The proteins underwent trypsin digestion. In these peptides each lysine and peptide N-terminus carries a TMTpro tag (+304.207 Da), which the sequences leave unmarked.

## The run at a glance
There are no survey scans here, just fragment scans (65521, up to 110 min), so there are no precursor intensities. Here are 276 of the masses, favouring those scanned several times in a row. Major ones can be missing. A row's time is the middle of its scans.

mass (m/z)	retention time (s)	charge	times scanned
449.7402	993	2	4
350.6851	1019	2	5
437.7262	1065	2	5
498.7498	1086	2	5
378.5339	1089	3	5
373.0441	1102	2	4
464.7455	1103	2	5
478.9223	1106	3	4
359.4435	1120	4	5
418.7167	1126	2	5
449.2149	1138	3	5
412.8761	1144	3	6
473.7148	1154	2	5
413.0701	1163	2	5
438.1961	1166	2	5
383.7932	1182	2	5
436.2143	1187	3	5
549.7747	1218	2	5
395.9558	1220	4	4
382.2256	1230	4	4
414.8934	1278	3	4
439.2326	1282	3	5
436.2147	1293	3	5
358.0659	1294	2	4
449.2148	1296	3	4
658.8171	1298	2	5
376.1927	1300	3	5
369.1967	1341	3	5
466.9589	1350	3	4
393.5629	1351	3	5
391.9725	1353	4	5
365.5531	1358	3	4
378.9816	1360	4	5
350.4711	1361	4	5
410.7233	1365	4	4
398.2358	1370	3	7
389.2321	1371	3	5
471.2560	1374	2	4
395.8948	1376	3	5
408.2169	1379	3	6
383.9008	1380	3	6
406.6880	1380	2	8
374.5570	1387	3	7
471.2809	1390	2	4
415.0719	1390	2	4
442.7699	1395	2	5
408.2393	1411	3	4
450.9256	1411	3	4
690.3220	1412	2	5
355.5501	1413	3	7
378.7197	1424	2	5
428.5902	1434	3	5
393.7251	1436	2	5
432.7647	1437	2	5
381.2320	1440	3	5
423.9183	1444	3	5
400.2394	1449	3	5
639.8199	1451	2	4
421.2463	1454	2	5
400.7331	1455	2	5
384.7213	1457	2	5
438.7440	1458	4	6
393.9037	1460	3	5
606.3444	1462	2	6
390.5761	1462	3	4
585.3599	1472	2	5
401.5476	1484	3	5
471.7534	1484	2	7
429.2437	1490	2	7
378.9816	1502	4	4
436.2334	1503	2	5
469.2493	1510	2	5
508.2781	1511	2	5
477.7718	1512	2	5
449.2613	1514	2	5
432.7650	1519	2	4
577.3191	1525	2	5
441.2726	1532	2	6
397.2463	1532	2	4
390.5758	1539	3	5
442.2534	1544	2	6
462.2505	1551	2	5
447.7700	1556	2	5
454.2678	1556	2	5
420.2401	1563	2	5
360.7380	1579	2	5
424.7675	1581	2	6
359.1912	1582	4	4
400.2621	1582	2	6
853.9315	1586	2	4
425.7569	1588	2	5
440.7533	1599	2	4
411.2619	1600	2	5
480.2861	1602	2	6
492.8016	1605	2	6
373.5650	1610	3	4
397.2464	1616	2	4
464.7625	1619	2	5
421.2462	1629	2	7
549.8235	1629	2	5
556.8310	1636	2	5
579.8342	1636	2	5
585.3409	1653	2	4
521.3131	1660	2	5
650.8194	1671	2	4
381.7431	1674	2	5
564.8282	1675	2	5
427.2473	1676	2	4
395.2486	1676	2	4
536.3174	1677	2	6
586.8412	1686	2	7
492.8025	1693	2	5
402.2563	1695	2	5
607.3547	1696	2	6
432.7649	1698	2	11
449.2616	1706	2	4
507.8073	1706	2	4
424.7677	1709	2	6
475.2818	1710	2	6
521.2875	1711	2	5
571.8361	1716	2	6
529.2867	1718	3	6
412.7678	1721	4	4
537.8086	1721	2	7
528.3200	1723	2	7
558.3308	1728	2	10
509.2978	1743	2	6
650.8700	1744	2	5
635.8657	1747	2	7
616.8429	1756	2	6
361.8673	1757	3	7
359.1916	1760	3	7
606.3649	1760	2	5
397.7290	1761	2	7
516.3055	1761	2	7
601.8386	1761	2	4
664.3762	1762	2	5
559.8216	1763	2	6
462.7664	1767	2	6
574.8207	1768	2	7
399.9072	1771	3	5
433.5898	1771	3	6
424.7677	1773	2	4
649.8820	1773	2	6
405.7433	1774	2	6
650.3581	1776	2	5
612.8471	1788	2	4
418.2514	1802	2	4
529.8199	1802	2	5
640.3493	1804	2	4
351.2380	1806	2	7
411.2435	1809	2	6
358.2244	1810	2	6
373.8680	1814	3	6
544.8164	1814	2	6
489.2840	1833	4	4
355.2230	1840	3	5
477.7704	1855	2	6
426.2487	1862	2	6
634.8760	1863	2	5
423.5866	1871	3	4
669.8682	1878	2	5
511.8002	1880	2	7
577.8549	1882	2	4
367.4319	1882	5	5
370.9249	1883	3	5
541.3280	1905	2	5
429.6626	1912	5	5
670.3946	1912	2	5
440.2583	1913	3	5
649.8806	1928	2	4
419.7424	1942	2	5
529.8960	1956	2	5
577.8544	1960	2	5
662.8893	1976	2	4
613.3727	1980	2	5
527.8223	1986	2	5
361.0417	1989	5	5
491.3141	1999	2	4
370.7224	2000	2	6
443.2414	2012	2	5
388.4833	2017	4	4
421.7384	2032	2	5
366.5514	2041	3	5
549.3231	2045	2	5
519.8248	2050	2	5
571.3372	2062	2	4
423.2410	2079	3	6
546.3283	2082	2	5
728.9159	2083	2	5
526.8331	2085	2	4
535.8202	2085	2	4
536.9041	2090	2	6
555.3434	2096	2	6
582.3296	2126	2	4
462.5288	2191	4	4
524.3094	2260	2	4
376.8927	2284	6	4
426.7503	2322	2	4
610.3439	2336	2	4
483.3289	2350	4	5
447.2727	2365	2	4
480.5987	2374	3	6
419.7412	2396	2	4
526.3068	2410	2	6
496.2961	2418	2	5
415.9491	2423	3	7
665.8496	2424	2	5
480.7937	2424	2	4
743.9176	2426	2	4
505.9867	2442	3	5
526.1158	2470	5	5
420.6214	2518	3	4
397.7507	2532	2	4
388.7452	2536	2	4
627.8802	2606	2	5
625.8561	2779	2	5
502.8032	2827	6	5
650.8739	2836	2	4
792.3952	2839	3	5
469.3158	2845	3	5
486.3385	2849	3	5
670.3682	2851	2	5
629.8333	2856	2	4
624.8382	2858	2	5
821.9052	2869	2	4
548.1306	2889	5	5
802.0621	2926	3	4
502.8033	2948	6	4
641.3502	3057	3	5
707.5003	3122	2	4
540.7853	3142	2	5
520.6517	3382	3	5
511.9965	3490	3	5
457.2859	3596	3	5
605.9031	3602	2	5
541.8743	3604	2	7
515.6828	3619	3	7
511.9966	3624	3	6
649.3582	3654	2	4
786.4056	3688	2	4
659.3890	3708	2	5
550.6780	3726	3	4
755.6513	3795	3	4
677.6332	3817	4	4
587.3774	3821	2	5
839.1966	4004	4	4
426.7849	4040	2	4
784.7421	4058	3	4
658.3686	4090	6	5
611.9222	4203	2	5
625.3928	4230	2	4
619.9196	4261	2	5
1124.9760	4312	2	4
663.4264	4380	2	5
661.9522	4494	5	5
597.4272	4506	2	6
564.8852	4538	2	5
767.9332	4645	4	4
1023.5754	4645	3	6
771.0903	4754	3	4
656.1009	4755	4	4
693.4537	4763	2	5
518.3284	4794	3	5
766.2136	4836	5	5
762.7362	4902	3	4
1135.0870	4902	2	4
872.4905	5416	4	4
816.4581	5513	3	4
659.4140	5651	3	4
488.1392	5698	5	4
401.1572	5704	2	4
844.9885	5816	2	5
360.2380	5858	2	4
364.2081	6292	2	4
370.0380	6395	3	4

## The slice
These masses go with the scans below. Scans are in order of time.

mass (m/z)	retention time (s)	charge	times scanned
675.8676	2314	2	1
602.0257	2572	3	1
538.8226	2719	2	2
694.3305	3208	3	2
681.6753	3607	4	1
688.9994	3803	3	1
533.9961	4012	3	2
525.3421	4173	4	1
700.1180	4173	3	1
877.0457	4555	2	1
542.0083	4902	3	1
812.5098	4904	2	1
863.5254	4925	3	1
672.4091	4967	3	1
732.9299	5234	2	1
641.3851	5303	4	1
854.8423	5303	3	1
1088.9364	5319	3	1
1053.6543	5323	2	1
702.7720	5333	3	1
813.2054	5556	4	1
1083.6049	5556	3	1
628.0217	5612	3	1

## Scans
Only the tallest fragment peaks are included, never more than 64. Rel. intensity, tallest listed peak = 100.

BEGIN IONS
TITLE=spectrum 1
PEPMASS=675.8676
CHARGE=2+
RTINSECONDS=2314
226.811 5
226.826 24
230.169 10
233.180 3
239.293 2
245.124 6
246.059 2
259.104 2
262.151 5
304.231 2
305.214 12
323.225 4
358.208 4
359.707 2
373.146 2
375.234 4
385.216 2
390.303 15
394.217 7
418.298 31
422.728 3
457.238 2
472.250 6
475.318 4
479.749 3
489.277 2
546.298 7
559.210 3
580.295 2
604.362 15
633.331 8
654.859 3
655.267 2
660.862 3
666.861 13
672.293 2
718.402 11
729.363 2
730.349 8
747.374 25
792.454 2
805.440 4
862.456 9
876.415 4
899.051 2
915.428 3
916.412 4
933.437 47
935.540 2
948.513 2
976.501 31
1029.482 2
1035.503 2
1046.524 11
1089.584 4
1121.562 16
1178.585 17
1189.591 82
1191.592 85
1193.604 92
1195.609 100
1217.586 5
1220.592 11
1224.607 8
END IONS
Possible sequences:
- IGENSGNISR: 0.99
Fragment annotation:
y(2)-17: 245.124
int NSG: 259.104
y(2): 262.151
whole tag: 305.214
y(3)-17: 358.208
int NSGN: 373.146
y(3): 375.234
a(1): 390.303
b(1): 418.298
y(4)-17: 472.250
b(2): 475.318
y(4): 489.277
y(5): 546.298
b(3): 604.362
y(6): 633.331
parent-18^2: 666.861
b(4): 718.402
y(7)-18: 729.363
y(7)-17: 730.349
y(7): 747.374
b(5): 805.440
b(6): 862.456
y(8): 876.415
y(9)-18: 915.428
y(9)-17: 916.412
y(9): 933.437
b(7): 976.501
b(8): 1089.584

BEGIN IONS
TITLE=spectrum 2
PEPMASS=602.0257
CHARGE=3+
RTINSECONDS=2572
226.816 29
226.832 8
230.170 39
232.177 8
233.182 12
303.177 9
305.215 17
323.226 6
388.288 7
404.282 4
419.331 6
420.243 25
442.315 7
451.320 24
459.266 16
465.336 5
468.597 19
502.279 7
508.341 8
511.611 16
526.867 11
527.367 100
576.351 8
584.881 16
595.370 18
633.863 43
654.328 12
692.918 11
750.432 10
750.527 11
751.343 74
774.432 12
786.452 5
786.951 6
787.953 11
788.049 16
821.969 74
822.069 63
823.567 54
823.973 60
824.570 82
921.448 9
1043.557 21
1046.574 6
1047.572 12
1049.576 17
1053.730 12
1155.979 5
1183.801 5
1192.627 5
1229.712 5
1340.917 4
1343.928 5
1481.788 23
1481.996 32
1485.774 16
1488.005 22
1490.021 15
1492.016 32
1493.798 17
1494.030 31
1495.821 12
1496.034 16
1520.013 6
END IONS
Possible sequences:
- DSEN(+0.98)GIKK: 0.98
Fragment annotation:
whole tag: 305.215
b(1): 420.243
y(2)^2: 442.315
y(1): 451.320
y(4)^2: 527.367
y(5)^2: 584.881
y(7)^2: 692.918
b(4): 751.343
b(6): 921.448
y(4): 1053.730

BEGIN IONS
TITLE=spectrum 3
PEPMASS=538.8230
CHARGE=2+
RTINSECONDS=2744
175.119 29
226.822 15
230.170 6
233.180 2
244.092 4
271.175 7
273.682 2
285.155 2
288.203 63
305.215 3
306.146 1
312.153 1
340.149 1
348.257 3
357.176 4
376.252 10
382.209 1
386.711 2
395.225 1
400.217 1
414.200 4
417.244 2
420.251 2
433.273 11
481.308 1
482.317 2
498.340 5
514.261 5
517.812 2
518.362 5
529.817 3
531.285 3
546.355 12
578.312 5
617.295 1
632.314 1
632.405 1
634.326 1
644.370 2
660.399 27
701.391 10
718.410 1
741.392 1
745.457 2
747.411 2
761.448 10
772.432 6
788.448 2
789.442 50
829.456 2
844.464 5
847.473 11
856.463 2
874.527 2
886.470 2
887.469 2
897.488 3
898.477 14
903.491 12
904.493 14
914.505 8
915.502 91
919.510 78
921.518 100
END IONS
Possible sequences:
- AGLNEIR: 0.99
Fragment annotation:
y(1): 175.119
y(2)-17: 271.175
int GLN: 285.155
y(2): 288.203
whole tag: 305.215
a(1): 348.257
int LNE: 357.176
b(1): 376.252
y(3)-17: 400.217
int GLNE: 414.200
y(3): 417.244
b(2): 433.273
y(4)-17: 514.261
a(3): 518.362
parent-18^2: 529.817
y(4): 531.285
b(3): 546.355
a(4): 632.405
y(5): 644.370
b(4): 660.399
y(6): 701.391
a(5): 761.448
b(5): 789.442

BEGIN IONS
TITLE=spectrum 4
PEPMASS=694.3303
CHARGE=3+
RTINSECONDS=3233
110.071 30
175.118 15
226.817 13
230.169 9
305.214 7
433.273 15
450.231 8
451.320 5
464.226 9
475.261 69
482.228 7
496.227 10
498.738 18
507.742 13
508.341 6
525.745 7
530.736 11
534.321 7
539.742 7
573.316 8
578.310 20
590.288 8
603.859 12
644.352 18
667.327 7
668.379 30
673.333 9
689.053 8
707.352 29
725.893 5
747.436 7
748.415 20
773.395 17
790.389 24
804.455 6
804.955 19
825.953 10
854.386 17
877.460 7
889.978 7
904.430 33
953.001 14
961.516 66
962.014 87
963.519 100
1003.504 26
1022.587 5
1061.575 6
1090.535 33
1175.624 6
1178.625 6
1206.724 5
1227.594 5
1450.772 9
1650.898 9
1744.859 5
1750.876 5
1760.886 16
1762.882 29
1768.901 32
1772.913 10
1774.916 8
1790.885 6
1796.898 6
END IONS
Possible sequences:
- TGDEM(+15.99)HSVMEAGPMLR: 0.99
Fragment annotation:
imm(H): 110.071
y(1): 175.118
whole tag: 305.214
b(6)^2: 496.227
b(7)-18^2: 530.736
b(7)^2: 539.742
y(5): 573.316
b(3): 578.310
y(6): 644.352
b(4): 707.352
y(7): 773.395
b(5)-64: 790.389
b(5): 854.386
y(8): 904.430
y(9): 1003.504
y(10): 1090.535
y(11): 1227.594
Further peaks fit a co-eluting peptide: QTVDEALKDAQTR (3+), giving y(4) 475.261, b(2) 534.321, y(5) 590.288, b(4) 748.415, b(5) 877.460, y(6) 1022.587, b(7) 1061.575, y(10) 1450.772, y(12) 1650.898

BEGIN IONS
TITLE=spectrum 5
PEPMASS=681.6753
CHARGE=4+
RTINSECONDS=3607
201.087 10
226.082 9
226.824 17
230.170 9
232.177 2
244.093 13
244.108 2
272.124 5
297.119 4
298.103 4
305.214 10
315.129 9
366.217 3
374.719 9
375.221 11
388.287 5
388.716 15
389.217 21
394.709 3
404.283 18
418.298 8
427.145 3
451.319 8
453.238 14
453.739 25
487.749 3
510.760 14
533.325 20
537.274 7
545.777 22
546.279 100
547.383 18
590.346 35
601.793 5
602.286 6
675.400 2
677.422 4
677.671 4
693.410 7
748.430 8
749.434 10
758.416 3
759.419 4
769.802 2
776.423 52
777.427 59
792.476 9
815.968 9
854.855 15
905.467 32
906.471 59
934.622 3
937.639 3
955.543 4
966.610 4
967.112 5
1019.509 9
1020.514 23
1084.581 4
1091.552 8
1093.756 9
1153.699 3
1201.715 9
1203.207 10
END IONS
Possible sequences:
- LSTSVYENKPLKK: 0.90
Fragment annotation:
whole tag: 305.214
b(1): 418.298
y(1): 451.319
y(4)^2: 547.383
b(4)-18: 675.400
parent-17^4: 677.422
parent-17^4 isotope: 677.671
b(4): 693.410
b(5): 792.476
b(9)^2: 815.968
b(6): 955.543
y(8)^2: 966.610
y(8)^2 isotope: 967.112
b(7): 1084.581
y(4): 1093.756
y(12)^2: 1153.699

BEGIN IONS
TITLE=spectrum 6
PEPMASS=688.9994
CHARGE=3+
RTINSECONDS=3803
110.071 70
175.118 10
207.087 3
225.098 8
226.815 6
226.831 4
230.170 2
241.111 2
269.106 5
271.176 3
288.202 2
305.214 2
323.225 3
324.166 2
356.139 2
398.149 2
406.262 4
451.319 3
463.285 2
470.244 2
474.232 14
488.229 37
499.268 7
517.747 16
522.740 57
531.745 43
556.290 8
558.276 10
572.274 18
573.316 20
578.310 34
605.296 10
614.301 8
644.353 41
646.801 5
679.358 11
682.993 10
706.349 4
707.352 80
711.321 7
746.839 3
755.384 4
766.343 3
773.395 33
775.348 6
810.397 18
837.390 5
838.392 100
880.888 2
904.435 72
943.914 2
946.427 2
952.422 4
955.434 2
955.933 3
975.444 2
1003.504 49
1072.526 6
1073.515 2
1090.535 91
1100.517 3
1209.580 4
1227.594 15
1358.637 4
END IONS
Against scan 4, this peptide measures about 15.99 Da lighter. Shared peaks include scan 4's y(1), y(5), y(6), y(7), y(8), y(9), y(10) and y(11). Shifted by that mass, divided by the ion's charge: that scan's b(5) to 838.392, b(6)^2 to 488.229, b(7)^2 to 531.745.
Possible sequences:
- TGDEMHSVMEAGPMLR: 0.99
Fragment annotation:
imm(H): 110.071
y(1): 175.118
int HS-18: 207.087
int HS: 225.098
int MH-28: 241.111
int MH: 269.106
y(2)-17: 271.176
y(2): 288.202
whole tag: 305.214
int HSV: 324.166
int MHS: 356.139
int EMH: 398.149
b(1): 406.262
b(2): 463.285
b(6)^2: 488.229
y(4)-17: 499.268
b(7)-18^2: 522.740
b(7)^2: 531.745
y(5)-17: 556.290
b(8)-18^2: 572.274
y(5): 573.316
b(3): 578.310
y(11)-18^2: 605.296
y(11)^2: 614.301
y(6): 644.353
b(9)^2: 646.801
a(4): 679.358
parent-18^3: 682.993
b(4): 707.352
b(10)^2: 711.321
b(11)^2: 746.839
y(7)-18: 755.384
b(12)-18^2: 766.343
y(7): 773.395
b(12)^2: 775.348
a(5): 810.397
b(5): 838.392
y(8): 904.435
b(6): 975.444
y(9): 1003.504
y(10)-18: 1072.526
y(10)-17: 1073.515
y(10): 1090.535
y(11)-18: 1209.580
y(11): 1227.594
y(12): 1358.637

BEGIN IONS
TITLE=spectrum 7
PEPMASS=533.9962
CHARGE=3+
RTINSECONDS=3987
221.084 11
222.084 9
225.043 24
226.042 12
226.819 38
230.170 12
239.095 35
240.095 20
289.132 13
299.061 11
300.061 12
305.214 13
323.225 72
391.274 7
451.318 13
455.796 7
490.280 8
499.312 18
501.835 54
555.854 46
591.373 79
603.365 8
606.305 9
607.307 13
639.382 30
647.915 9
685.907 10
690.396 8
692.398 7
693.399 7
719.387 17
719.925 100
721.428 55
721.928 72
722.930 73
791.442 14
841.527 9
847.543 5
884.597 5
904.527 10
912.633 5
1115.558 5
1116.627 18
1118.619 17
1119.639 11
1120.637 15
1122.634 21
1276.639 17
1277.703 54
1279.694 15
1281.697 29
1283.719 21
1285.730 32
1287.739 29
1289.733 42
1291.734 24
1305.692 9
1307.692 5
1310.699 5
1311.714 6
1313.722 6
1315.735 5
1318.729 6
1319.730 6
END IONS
Possible sequences: no reliable match

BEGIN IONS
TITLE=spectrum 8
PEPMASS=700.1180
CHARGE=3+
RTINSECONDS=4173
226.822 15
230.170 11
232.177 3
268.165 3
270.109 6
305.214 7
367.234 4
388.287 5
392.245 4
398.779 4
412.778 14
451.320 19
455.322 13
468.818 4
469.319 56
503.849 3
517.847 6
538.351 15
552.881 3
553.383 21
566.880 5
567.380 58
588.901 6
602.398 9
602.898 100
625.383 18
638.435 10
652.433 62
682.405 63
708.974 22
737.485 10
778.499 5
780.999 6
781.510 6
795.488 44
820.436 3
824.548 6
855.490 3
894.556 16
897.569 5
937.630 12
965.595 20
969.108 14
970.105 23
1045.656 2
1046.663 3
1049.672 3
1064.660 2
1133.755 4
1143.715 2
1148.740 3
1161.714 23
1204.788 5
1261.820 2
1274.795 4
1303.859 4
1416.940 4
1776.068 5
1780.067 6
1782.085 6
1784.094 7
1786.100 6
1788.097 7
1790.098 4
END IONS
Possible sequences:
- SKLPVAVLGSSK: 0.99
Fragment annotation:
int PVA: 268.165
whole tag: 305.214
int PVAV: 367.234
b(1): 392.245
b(2)^2: 412.778
y(1): 451.320
b(3)^2: 469.319
b(4)^2: 517.847
y(2): 538.351
b(5)^2: 567.380
b(6)^2: 602.898
y(3): 625.383
b(7)^2: 652.433
y(4): 682.405
b(8)^2: 708.974
b(9)^2: 737.485
b(10)^2: 780.999
y(5): 795.488
b(2): 824.548
y(6): 894.556
b(3): 937.630
y(7): 965.595
parent^2: 1049.672
y(8): 1064.660
b(5): 1133.755
y(9): 1161.714
b(6): 1204.788
y(10): 1274.795
b(7): 1303.859
b(8): 1416.940

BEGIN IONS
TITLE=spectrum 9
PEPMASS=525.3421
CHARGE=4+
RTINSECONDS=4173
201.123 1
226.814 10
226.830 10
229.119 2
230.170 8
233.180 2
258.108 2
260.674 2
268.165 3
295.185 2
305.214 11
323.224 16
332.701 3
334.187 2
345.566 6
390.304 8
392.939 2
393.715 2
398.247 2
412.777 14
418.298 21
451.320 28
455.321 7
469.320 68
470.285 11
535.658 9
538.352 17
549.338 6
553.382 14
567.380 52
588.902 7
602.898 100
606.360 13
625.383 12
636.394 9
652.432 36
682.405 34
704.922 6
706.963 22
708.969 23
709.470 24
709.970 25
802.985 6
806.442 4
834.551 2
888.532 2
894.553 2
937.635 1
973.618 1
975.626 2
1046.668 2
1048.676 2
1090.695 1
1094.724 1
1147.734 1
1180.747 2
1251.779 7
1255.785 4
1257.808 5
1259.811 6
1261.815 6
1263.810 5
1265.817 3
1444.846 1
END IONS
The same neutral mass as scan 8, at another charge and at about the same time. Shared peaks include that scan's b(6)^2, b(7)^2, b(8)^2, y(1), y(2), y(3), y(4) and y(6).
Possible sequences:
- SKLPVAVLGSSK: 0.99
Fragment annotation:
y(2)-18^2: 260.674
int PVA: 268.165
whole tag: 305.214
y(4)-18^2: 332.701
y(5)^2: 398.247
b(2)^2: 412.777
y(1): 451.320
b(3)^2: 469.320
y(2): 538.352
b(5)^2: 567.380
b(6)^2: 602.898
y(3): 625.383
b(7)^2: 652.432
y(4): 682.405
b(8)^2: 708.969
b(8)^2 isotope: 709.470
b(8)^2 2nd isotope: 709.970
y(6): 894.553
b(3): 937.635

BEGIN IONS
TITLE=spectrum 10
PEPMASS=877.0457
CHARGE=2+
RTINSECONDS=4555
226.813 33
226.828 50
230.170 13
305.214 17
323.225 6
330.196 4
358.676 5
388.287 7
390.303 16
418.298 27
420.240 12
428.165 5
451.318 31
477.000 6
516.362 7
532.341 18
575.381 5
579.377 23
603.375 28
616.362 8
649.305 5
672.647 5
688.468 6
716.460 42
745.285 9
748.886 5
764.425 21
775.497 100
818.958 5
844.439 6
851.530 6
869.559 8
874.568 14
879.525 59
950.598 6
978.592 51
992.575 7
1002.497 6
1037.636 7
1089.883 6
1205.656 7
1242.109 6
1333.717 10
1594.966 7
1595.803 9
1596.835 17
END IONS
Possible sequences:
- INALYVPVQK: 0.99
Fragment annotation:
whole tag: 305.214
a(1): 390.303
b(1): 418.298
y(1): 451.318
b(2): 532.341
a(3): 575.381
y(2): 579.377
b(3): 603.375
a(4): 688.468
b(4): 716.460
y(4): 775.497
a(5): 851.530
y(5): 874.568
b(5): 879.525
a(6): 950.598
b(6): 978.592
y(6): 1037.636

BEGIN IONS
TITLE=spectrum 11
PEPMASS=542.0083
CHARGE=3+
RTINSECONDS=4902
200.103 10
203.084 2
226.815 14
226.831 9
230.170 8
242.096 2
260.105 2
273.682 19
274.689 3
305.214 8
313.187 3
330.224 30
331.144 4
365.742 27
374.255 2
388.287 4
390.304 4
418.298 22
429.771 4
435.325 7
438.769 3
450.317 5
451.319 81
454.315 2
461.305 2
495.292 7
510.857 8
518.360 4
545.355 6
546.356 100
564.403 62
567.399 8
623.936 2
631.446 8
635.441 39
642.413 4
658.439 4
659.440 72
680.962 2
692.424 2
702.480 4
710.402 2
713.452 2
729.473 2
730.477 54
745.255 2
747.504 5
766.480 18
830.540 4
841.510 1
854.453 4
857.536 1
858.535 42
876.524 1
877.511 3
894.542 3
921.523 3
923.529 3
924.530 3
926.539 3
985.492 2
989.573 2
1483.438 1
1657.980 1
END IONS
Possible sequences:
- LQLAQMALK: 0.99
Fragment annotation:
int AQ: 200.103
int MA: 203.084
int QM: 260.105
whole tag: 305.214
int QLA: 313.187
int AQM: 331.144
a(1): 390.304
b(1): 418.298
y(1): 451.319
a(2): 518.360
b(2): 546.356
y(2): 564.403
a(3): 631.446
y(3): 635.441
b(3)-17: 642.413
b(3): 659.440
a(4): 702.480
b(4)-17: 713.452
b(4): 730.477
y(4): 766.480
a(5): 830.540
b(5)-17: 841.510
b(5): 858.535
y(5)-17: 877.511
y(5): 894.542
b(6): 989.573

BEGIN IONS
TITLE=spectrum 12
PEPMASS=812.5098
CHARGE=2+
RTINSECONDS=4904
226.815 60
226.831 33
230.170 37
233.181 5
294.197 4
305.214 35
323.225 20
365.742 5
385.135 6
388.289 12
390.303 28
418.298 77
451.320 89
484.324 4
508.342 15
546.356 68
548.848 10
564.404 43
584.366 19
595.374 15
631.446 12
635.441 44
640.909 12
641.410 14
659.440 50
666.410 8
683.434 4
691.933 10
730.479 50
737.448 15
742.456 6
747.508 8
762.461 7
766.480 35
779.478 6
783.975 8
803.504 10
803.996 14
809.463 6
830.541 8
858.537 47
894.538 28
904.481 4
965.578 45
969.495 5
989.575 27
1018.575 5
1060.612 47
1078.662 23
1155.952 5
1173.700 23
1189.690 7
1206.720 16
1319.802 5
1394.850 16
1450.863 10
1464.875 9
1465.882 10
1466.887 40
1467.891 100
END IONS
Same neutral mass as scan 11, at another charge and at about the same time. Recurring here: that scan's b(4), b(5), b(6), y(1), y(2), y(3), y(4) and y(5).
Possible sequences:
- LQLAQMALK: 0.99
Fragment annotation:
whole tag: 305.214
a(1): 390.303
b(1): 418.298
y(1): 451.320
b(2): 546.356
y(2): 564.404
a(3): 631.446
y(3): 635.441
b(3): 659.440
b(4): 730.479
y(4): 766.480
parent-18^2: 803.504
parent-17^2: 803.996
a(5): 830.541
b(5): 858.537
y(5): 894.538
y(6): 965.578
b(6): 989.575
b(7): 1060.612
y(7): 1078.662
b(8): 1173.700
y(8)-17: 1189.690
y(8): 1206.720

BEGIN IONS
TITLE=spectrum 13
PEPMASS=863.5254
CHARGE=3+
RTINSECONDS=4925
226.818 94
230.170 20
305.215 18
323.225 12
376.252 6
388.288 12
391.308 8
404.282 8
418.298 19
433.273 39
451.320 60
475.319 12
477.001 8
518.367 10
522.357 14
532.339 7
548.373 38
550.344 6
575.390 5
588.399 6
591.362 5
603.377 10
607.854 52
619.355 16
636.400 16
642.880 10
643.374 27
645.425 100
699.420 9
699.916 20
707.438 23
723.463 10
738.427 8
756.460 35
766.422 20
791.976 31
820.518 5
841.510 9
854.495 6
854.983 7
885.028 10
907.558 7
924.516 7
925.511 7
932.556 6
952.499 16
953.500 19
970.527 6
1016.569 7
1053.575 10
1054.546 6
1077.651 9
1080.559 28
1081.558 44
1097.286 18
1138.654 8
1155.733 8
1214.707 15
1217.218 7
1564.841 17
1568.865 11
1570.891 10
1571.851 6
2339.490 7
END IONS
Possible sequences: not identified

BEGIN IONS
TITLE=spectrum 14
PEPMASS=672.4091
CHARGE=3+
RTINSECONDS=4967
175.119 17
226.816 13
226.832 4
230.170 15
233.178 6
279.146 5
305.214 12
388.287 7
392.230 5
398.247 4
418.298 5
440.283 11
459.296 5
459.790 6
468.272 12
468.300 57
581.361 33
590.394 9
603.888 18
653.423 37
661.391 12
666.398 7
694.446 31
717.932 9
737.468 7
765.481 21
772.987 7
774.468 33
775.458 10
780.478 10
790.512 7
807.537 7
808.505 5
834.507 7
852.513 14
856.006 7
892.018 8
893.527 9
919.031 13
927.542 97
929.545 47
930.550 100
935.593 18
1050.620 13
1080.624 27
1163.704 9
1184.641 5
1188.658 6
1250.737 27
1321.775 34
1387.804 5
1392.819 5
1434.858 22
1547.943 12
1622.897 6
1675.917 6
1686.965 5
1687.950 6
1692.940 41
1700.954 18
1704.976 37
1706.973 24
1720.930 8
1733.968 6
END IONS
Possible sequences:
- YLLASLDQSLKR: 0.75
- YLIASLDQSLKR: 0.25
Mass alone cannot separate the I and L versions.
Fragment annotation, taking the likeliest candidate:
y(1): 175.119
whole tag: 305.214
a(1): 440.283
y(5)-18^2: 459.296
y(5)-17^2: 459.790
y(5)^2: 468.300
b(2): 581.361
y(2)-17: 590.394
y(9)^2: 661.391
b(3): 694.446
y(10)^2: 717.932
b(4): 765.481
y(11)^2: 774.468
y(4)-17: 790.512
y(4): 807.537
b(5)-18: 834.507
b(5): 852.513
y(5): 935.593
y(6): 1050.620
b(7): 1080.624
y(7): 1163.704
y(8): 1250.737
y(9): 1321.775
y(10): 1434.858
y(11): 1547.943

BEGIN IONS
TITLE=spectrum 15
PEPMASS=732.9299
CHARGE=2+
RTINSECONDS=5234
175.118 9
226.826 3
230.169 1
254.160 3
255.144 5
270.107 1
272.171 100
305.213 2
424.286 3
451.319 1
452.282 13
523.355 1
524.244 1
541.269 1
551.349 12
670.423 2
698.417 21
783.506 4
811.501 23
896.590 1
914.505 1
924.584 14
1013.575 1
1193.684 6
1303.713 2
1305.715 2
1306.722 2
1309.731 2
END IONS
Possible sequences:
- FVFIIPGDPR: 0.99
Fragment annotation:
y(1): 175.118
y(2)-18: 254.160
y(2)-17: 255.144
int PGD: 270.107
y(2): 272.171
whole tag: 305.213
a(1): 424.286
b(1): 452.282
a(2): 523.355
y(5)-17: 524.244
y(5): 541.269
b(2): 551.349
a(3): 670.423
b(3): 698.417
a(4): 783.506
b(4): 811.501
a(5): 896.590
y(8): 914.505
b(5): 924.584
y(9): 1013.575
b(8): 1193.684

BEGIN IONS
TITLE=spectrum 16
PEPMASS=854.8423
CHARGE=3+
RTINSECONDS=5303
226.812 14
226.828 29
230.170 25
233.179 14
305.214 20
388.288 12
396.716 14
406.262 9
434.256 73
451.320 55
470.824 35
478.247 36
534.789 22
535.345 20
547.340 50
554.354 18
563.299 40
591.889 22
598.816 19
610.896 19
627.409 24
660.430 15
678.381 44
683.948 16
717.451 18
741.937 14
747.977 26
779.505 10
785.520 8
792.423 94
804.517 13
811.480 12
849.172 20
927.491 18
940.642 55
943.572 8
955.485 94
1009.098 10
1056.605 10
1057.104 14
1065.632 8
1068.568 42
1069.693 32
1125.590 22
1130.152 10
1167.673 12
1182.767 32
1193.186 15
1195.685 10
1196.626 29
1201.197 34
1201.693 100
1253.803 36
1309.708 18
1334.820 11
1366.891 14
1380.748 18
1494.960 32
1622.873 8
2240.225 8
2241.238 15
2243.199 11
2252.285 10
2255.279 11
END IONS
Possible sequences:
- EIMNYIGALALEGKK: 0.99
Fragment annotation:
whole tag: 305.214
a(1): 406.262
b(1): 434.256
y(1): 451.320
y(3)^2: 470.824
y(4)^2: 535.345
b(2): 547.340
y(5)^2: 591.889
y(6)^2: 627.409
b(3): 678.381
y(7)^2: 683.948
y(9)^2: 747.977
b(4): 792.423
y(10)^2: 804.517
parent-17^3: 849.172
a(5): 927.491
y(3): 940.642
b(5): 955.485
b(14)^2: 1056.605
b(14)^2 isotope: 1057.104
b(6): 1068.568
y(4): 1069.693
b(7): 1125.590
y(5): 1182.767
b(8): 1196.626
y(6): 1253.803
b(9): 1309.708
y(7): 1366.891
b(10): 1380.748
y(9): 1494.960
b(12): 1622.873

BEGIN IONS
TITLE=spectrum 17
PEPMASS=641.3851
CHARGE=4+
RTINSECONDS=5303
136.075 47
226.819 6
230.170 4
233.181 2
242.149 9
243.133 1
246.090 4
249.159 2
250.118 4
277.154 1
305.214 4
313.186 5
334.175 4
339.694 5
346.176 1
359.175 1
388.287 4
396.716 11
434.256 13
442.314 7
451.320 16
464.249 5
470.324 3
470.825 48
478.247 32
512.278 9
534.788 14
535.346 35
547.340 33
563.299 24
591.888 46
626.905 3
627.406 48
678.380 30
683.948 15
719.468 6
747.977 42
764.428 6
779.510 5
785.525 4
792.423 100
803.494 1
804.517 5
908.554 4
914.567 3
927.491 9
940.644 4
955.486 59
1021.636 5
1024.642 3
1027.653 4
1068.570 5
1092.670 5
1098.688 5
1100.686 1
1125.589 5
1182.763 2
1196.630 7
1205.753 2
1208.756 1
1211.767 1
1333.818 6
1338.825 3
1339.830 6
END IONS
Same neutral mass as scan 16, in a different charge state and at about the same time. The peaks in common include that scan's y(3)^2, y(4)^2, y(5), y(5)^2, y(6)^2, y(7)^2, y(9)^2 and y(10)^2.
Possible sequences:
- EIMNYIGALALEGKK: 0.99
Fragment annotation:
imm(Y): 136.075
int IGA: 242.149
int LE: 243.133
int MN: 246.090
int YI-28: 249.159
int YI: 277.154
whole tag: 305.214
int GALA: 313.186
int YIG: 334.175
int IMN: 359.175
b(1): 434.256
y(2)^2: 442.314
y(1): 451.320
y(3)^2: 470.825
y(4)^2: 535.346
b(2): 547.340
y(5)^2: 591.888
y(6)^2: 627.406
b(3): 678.380
y(7)^2: 683.948
y(8)^2: 719.468
y(9)^2: 747.977
a(4): 764.428
b(4): 792.423
y(10)^2: 804.517
a(5): 927.491
y(3): 940.644
b(5): 955.486
b(6): 1068.570
b(7): 1125.589
y(5): 1182.763
b(8): 1196.630

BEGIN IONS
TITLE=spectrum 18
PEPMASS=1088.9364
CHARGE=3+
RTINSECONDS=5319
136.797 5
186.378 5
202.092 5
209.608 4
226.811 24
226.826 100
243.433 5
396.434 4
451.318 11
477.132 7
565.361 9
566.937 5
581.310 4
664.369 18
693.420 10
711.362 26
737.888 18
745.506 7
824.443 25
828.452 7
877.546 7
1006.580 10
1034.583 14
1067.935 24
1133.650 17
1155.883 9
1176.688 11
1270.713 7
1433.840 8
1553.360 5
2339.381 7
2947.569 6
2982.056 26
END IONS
Possible sequences:
- SFGDIPLVHGM(+15.99)PFISGIGIEALQNK: 0.99
Fragment annotation:
y(1): 451.318
y(2): 565.361
b(10)^2: 664.369
y(3): 693.420
b(4): 711.362
b(11)^2: 737.888
b(5): 824.443
y(5): 877.546
y(6): 1006.580
b(7): 1034.583
b(8): 1133.650
y(8): 1176.688
b(9): 1270.713
y(11): 1433.840

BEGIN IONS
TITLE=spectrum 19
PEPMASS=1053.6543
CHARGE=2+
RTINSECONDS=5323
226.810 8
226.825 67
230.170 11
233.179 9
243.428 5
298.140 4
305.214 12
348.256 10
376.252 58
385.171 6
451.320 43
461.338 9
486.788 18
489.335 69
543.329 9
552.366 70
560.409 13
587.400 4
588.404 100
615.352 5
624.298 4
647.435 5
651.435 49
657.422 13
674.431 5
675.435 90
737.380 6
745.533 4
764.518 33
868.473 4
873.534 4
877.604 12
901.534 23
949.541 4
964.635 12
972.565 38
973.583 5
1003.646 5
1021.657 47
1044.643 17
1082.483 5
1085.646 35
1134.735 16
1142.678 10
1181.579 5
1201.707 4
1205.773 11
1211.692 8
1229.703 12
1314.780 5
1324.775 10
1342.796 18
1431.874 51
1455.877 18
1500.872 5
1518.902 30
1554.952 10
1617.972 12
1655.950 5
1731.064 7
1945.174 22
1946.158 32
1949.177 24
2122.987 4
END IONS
Possible sequences:
- ALVSPEAIGSLIVTK: 0.99
Fragment annotation:
int PEA: 298.140
whole tag: 305.214
a(1): 348.256
b(1): 376.252
int SPEA: 385.171
y(1): 451.320
a(2): 461.338
b(2): 489.335
y(2): 552.366
a(3): 560.409
b(3): 588.404
y(3): 651.435
b(4)-18: 657.422
b(4): 675.435
y(4): 764.518
a(6): 873.534
y(5): 877.604
b(6): 901.534
y(6): 964.635
b(7): 972.565
y(7)-18: 1003.646
y(7): 1021.657
parent-18^2: 1044.643
b(8): 1085.646
y(8): 1134.735
b(9): 1142.678
a(10): 1201.707
y(9): 1205.773
b(10)-18: 1211.692
b(10): 1229.703
b(11)-18: 1324.775
b(11): 1342.796
y(11): 1431.874
b(12): 1455.877
y(12): 1518.902
b(13): 1554.952
y(13): 1617.972
y(14): 1731.064

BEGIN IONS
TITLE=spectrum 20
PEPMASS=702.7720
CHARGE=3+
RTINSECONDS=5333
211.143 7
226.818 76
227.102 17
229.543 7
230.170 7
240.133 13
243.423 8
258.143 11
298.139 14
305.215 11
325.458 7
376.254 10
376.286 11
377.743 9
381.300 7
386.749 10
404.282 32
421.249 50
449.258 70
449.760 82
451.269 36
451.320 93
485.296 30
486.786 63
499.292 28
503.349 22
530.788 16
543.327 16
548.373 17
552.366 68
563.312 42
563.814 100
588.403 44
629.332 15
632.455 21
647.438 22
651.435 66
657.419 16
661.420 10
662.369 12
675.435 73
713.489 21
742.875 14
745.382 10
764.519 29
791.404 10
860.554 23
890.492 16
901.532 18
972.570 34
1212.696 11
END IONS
The same neutral mass as scan 19, at another charge and at about the same time. Recurring here: that scan's b(3), b(4), b(6), b(7), y(1), y(2), y(3) and y(4).
Possible sequences:
- ALVSPEAIGSLIVTK: 0.99
Fragment annotation:
int IGS-18: 240.133
int IGS: 258.143
int PEA: 298.139
whole tag: 305.215
b(1): 376.254
y(1): 451.320
y(2): 552.366
b(3): 588.403
a(4): 647.438
y(3): 651.435
b(4)-18: 657.419
b(4): 675.435
y(4): 764.519
b(6): 901.532
b(7): 972.570

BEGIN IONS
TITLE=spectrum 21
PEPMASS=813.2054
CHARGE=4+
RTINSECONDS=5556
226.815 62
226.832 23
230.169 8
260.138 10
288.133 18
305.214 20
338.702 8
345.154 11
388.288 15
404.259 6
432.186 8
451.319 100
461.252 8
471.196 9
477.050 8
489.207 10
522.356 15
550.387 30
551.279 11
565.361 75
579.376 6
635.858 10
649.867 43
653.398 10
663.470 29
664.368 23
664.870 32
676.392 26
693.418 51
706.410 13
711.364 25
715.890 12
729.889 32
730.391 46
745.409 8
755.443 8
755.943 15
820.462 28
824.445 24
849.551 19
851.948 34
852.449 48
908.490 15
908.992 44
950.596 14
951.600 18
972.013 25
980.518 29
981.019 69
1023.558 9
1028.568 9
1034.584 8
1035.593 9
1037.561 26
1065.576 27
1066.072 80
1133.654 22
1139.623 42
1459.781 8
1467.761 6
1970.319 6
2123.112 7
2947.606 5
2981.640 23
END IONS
Possible sequences:
- SFGDIPLVHGMPFISGIGIEALQNK isolated at M+1: 0.99
Fragment annotation:
whole tag: 305.214
y(3)-17^2: 338.702
y(1): 451.319
y(2): 565.361
b(9)^2: 635.858
b(10)^2: 664.368
b(10)^2 isotope: 664.870
y(3)-17: 676.392
y(3): 693.418
b(4): 711.364
b(11)^2: 729.889
b(11)^2 isotope: 730.391
b(5): 824.445
b(13)^2: 851.948
b(13)^2 isotope: 852.449
b(14)^2: 908.490
b(14)^2 isotope: 908.992
b(16)^2: 980.518
b(16)^2 isotope: 981.019
b(7): 1034.584
b(7) isotope: 1035.593
b(18)^2: 1065.576
b(18)^2 isotope: 1066.072
b(8): 1133.654

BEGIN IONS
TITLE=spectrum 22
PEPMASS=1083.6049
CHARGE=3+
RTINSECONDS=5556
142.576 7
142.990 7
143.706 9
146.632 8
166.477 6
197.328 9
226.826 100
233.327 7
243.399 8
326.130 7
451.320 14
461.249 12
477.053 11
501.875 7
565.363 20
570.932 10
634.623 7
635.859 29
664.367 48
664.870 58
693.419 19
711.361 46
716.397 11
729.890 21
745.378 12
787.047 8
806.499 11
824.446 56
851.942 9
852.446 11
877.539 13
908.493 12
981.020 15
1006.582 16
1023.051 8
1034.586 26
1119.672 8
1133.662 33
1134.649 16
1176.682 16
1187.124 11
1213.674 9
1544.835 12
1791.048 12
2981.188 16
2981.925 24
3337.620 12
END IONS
Relative to scan 18, the neutral mass is about 15.99 Da lighter. Shared peaks include that scan's b(8), b(10)^2, y(1), y(2), y(3), y(5), y(6) and y(8). Moved by the same mass, divided by the ion's charge: that scan's b(11)^2 to 729.890.
Possible sequences:
- SFGDIPLVHGMPFISGIGIEALQNK: 0.99
Fragment annotation:
int HGM: 326.130
y(1): 451.320
y(2): 565.363
b(9)^2: 635.859
b(10)^2: 664.367
b(10)^2 isotope: 664.870
y(3): 693.419
b(4): 711.361
b(11)^2: 729.890
y(4): 806.499
b(5): 824.446
b(13)^2: 851.942
b(13)^2 isotope: 852.446
y(5): 877.539
b(14)^2: 908.493
y(6): 1006.582
b(7): 1034.586
y(7): 1119.672
b(8): 1133.662
y(8): 1176.682
y(14): 1791.048

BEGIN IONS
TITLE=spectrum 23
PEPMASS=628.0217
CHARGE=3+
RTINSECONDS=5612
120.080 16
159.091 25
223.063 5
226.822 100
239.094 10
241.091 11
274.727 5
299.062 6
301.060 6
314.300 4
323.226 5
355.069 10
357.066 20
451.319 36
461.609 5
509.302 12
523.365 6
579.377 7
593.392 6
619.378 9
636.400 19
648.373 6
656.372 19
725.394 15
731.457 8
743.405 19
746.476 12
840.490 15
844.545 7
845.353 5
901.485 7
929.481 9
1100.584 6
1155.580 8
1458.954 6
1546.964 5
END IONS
Possible sequences:
- GFFSWLGFGQK: 0.99
Fragment annotation:
imm(F): 120.080
imm(W): 159.091
y(1): 451.319
b(2): 509.302
y(2): 579.377
y(3)-17: 619.378
y(3): 636.400
b(3): 656.372
b(4)-18: 725.394
b(4): 743.405
y(5): 840.490
a(5): 901.485
b(5): 929.481

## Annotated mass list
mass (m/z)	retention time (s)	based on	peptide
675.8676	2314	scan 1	IGENSGNISR
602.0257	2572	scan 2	DSEN(+0.98)GIKK
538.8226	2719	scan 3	AGLNEIR
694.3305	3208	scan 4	TGDEM(+15.99)HSVMEAGPMLR
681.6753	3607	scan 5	LSTSVYENKPLKK
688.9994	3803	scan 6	TGDEMHSVMEAGPMLR
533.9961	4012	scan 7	unlabelled
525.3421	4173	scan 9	SKLPVAVLGSSK
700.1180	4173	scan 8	SKLPVAVLGSSK
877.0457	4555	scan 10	INALYVPVQK
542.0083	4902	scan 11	LQLAQMALK
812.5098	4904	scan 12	LQLAQMALK
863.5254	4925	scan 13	unlabelled
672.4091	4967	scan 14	YLLASLDQSLKR (I or L uncertain)
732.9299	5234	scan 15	FVFIIPGDPR
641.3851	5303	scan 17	EIMNYIGALALEGKK
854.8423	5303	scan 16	EIMNYIGALALEGKK
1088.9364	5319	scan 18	SFGDIPLVHGM(+15.99)PFISGIGIEALQNK
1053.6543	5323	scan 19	ALVSPEAIGSLIVTK
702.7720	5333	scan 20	ALVSPEAIGSLIVTK
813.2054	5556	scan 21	SFGDIPLVHGMPFISGIGIEALQNK isolated at M+1
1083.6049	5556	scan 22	SFGDIPLVHGMPFISGIGIEALQNK
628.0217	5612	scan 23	GFFSWLGFGQK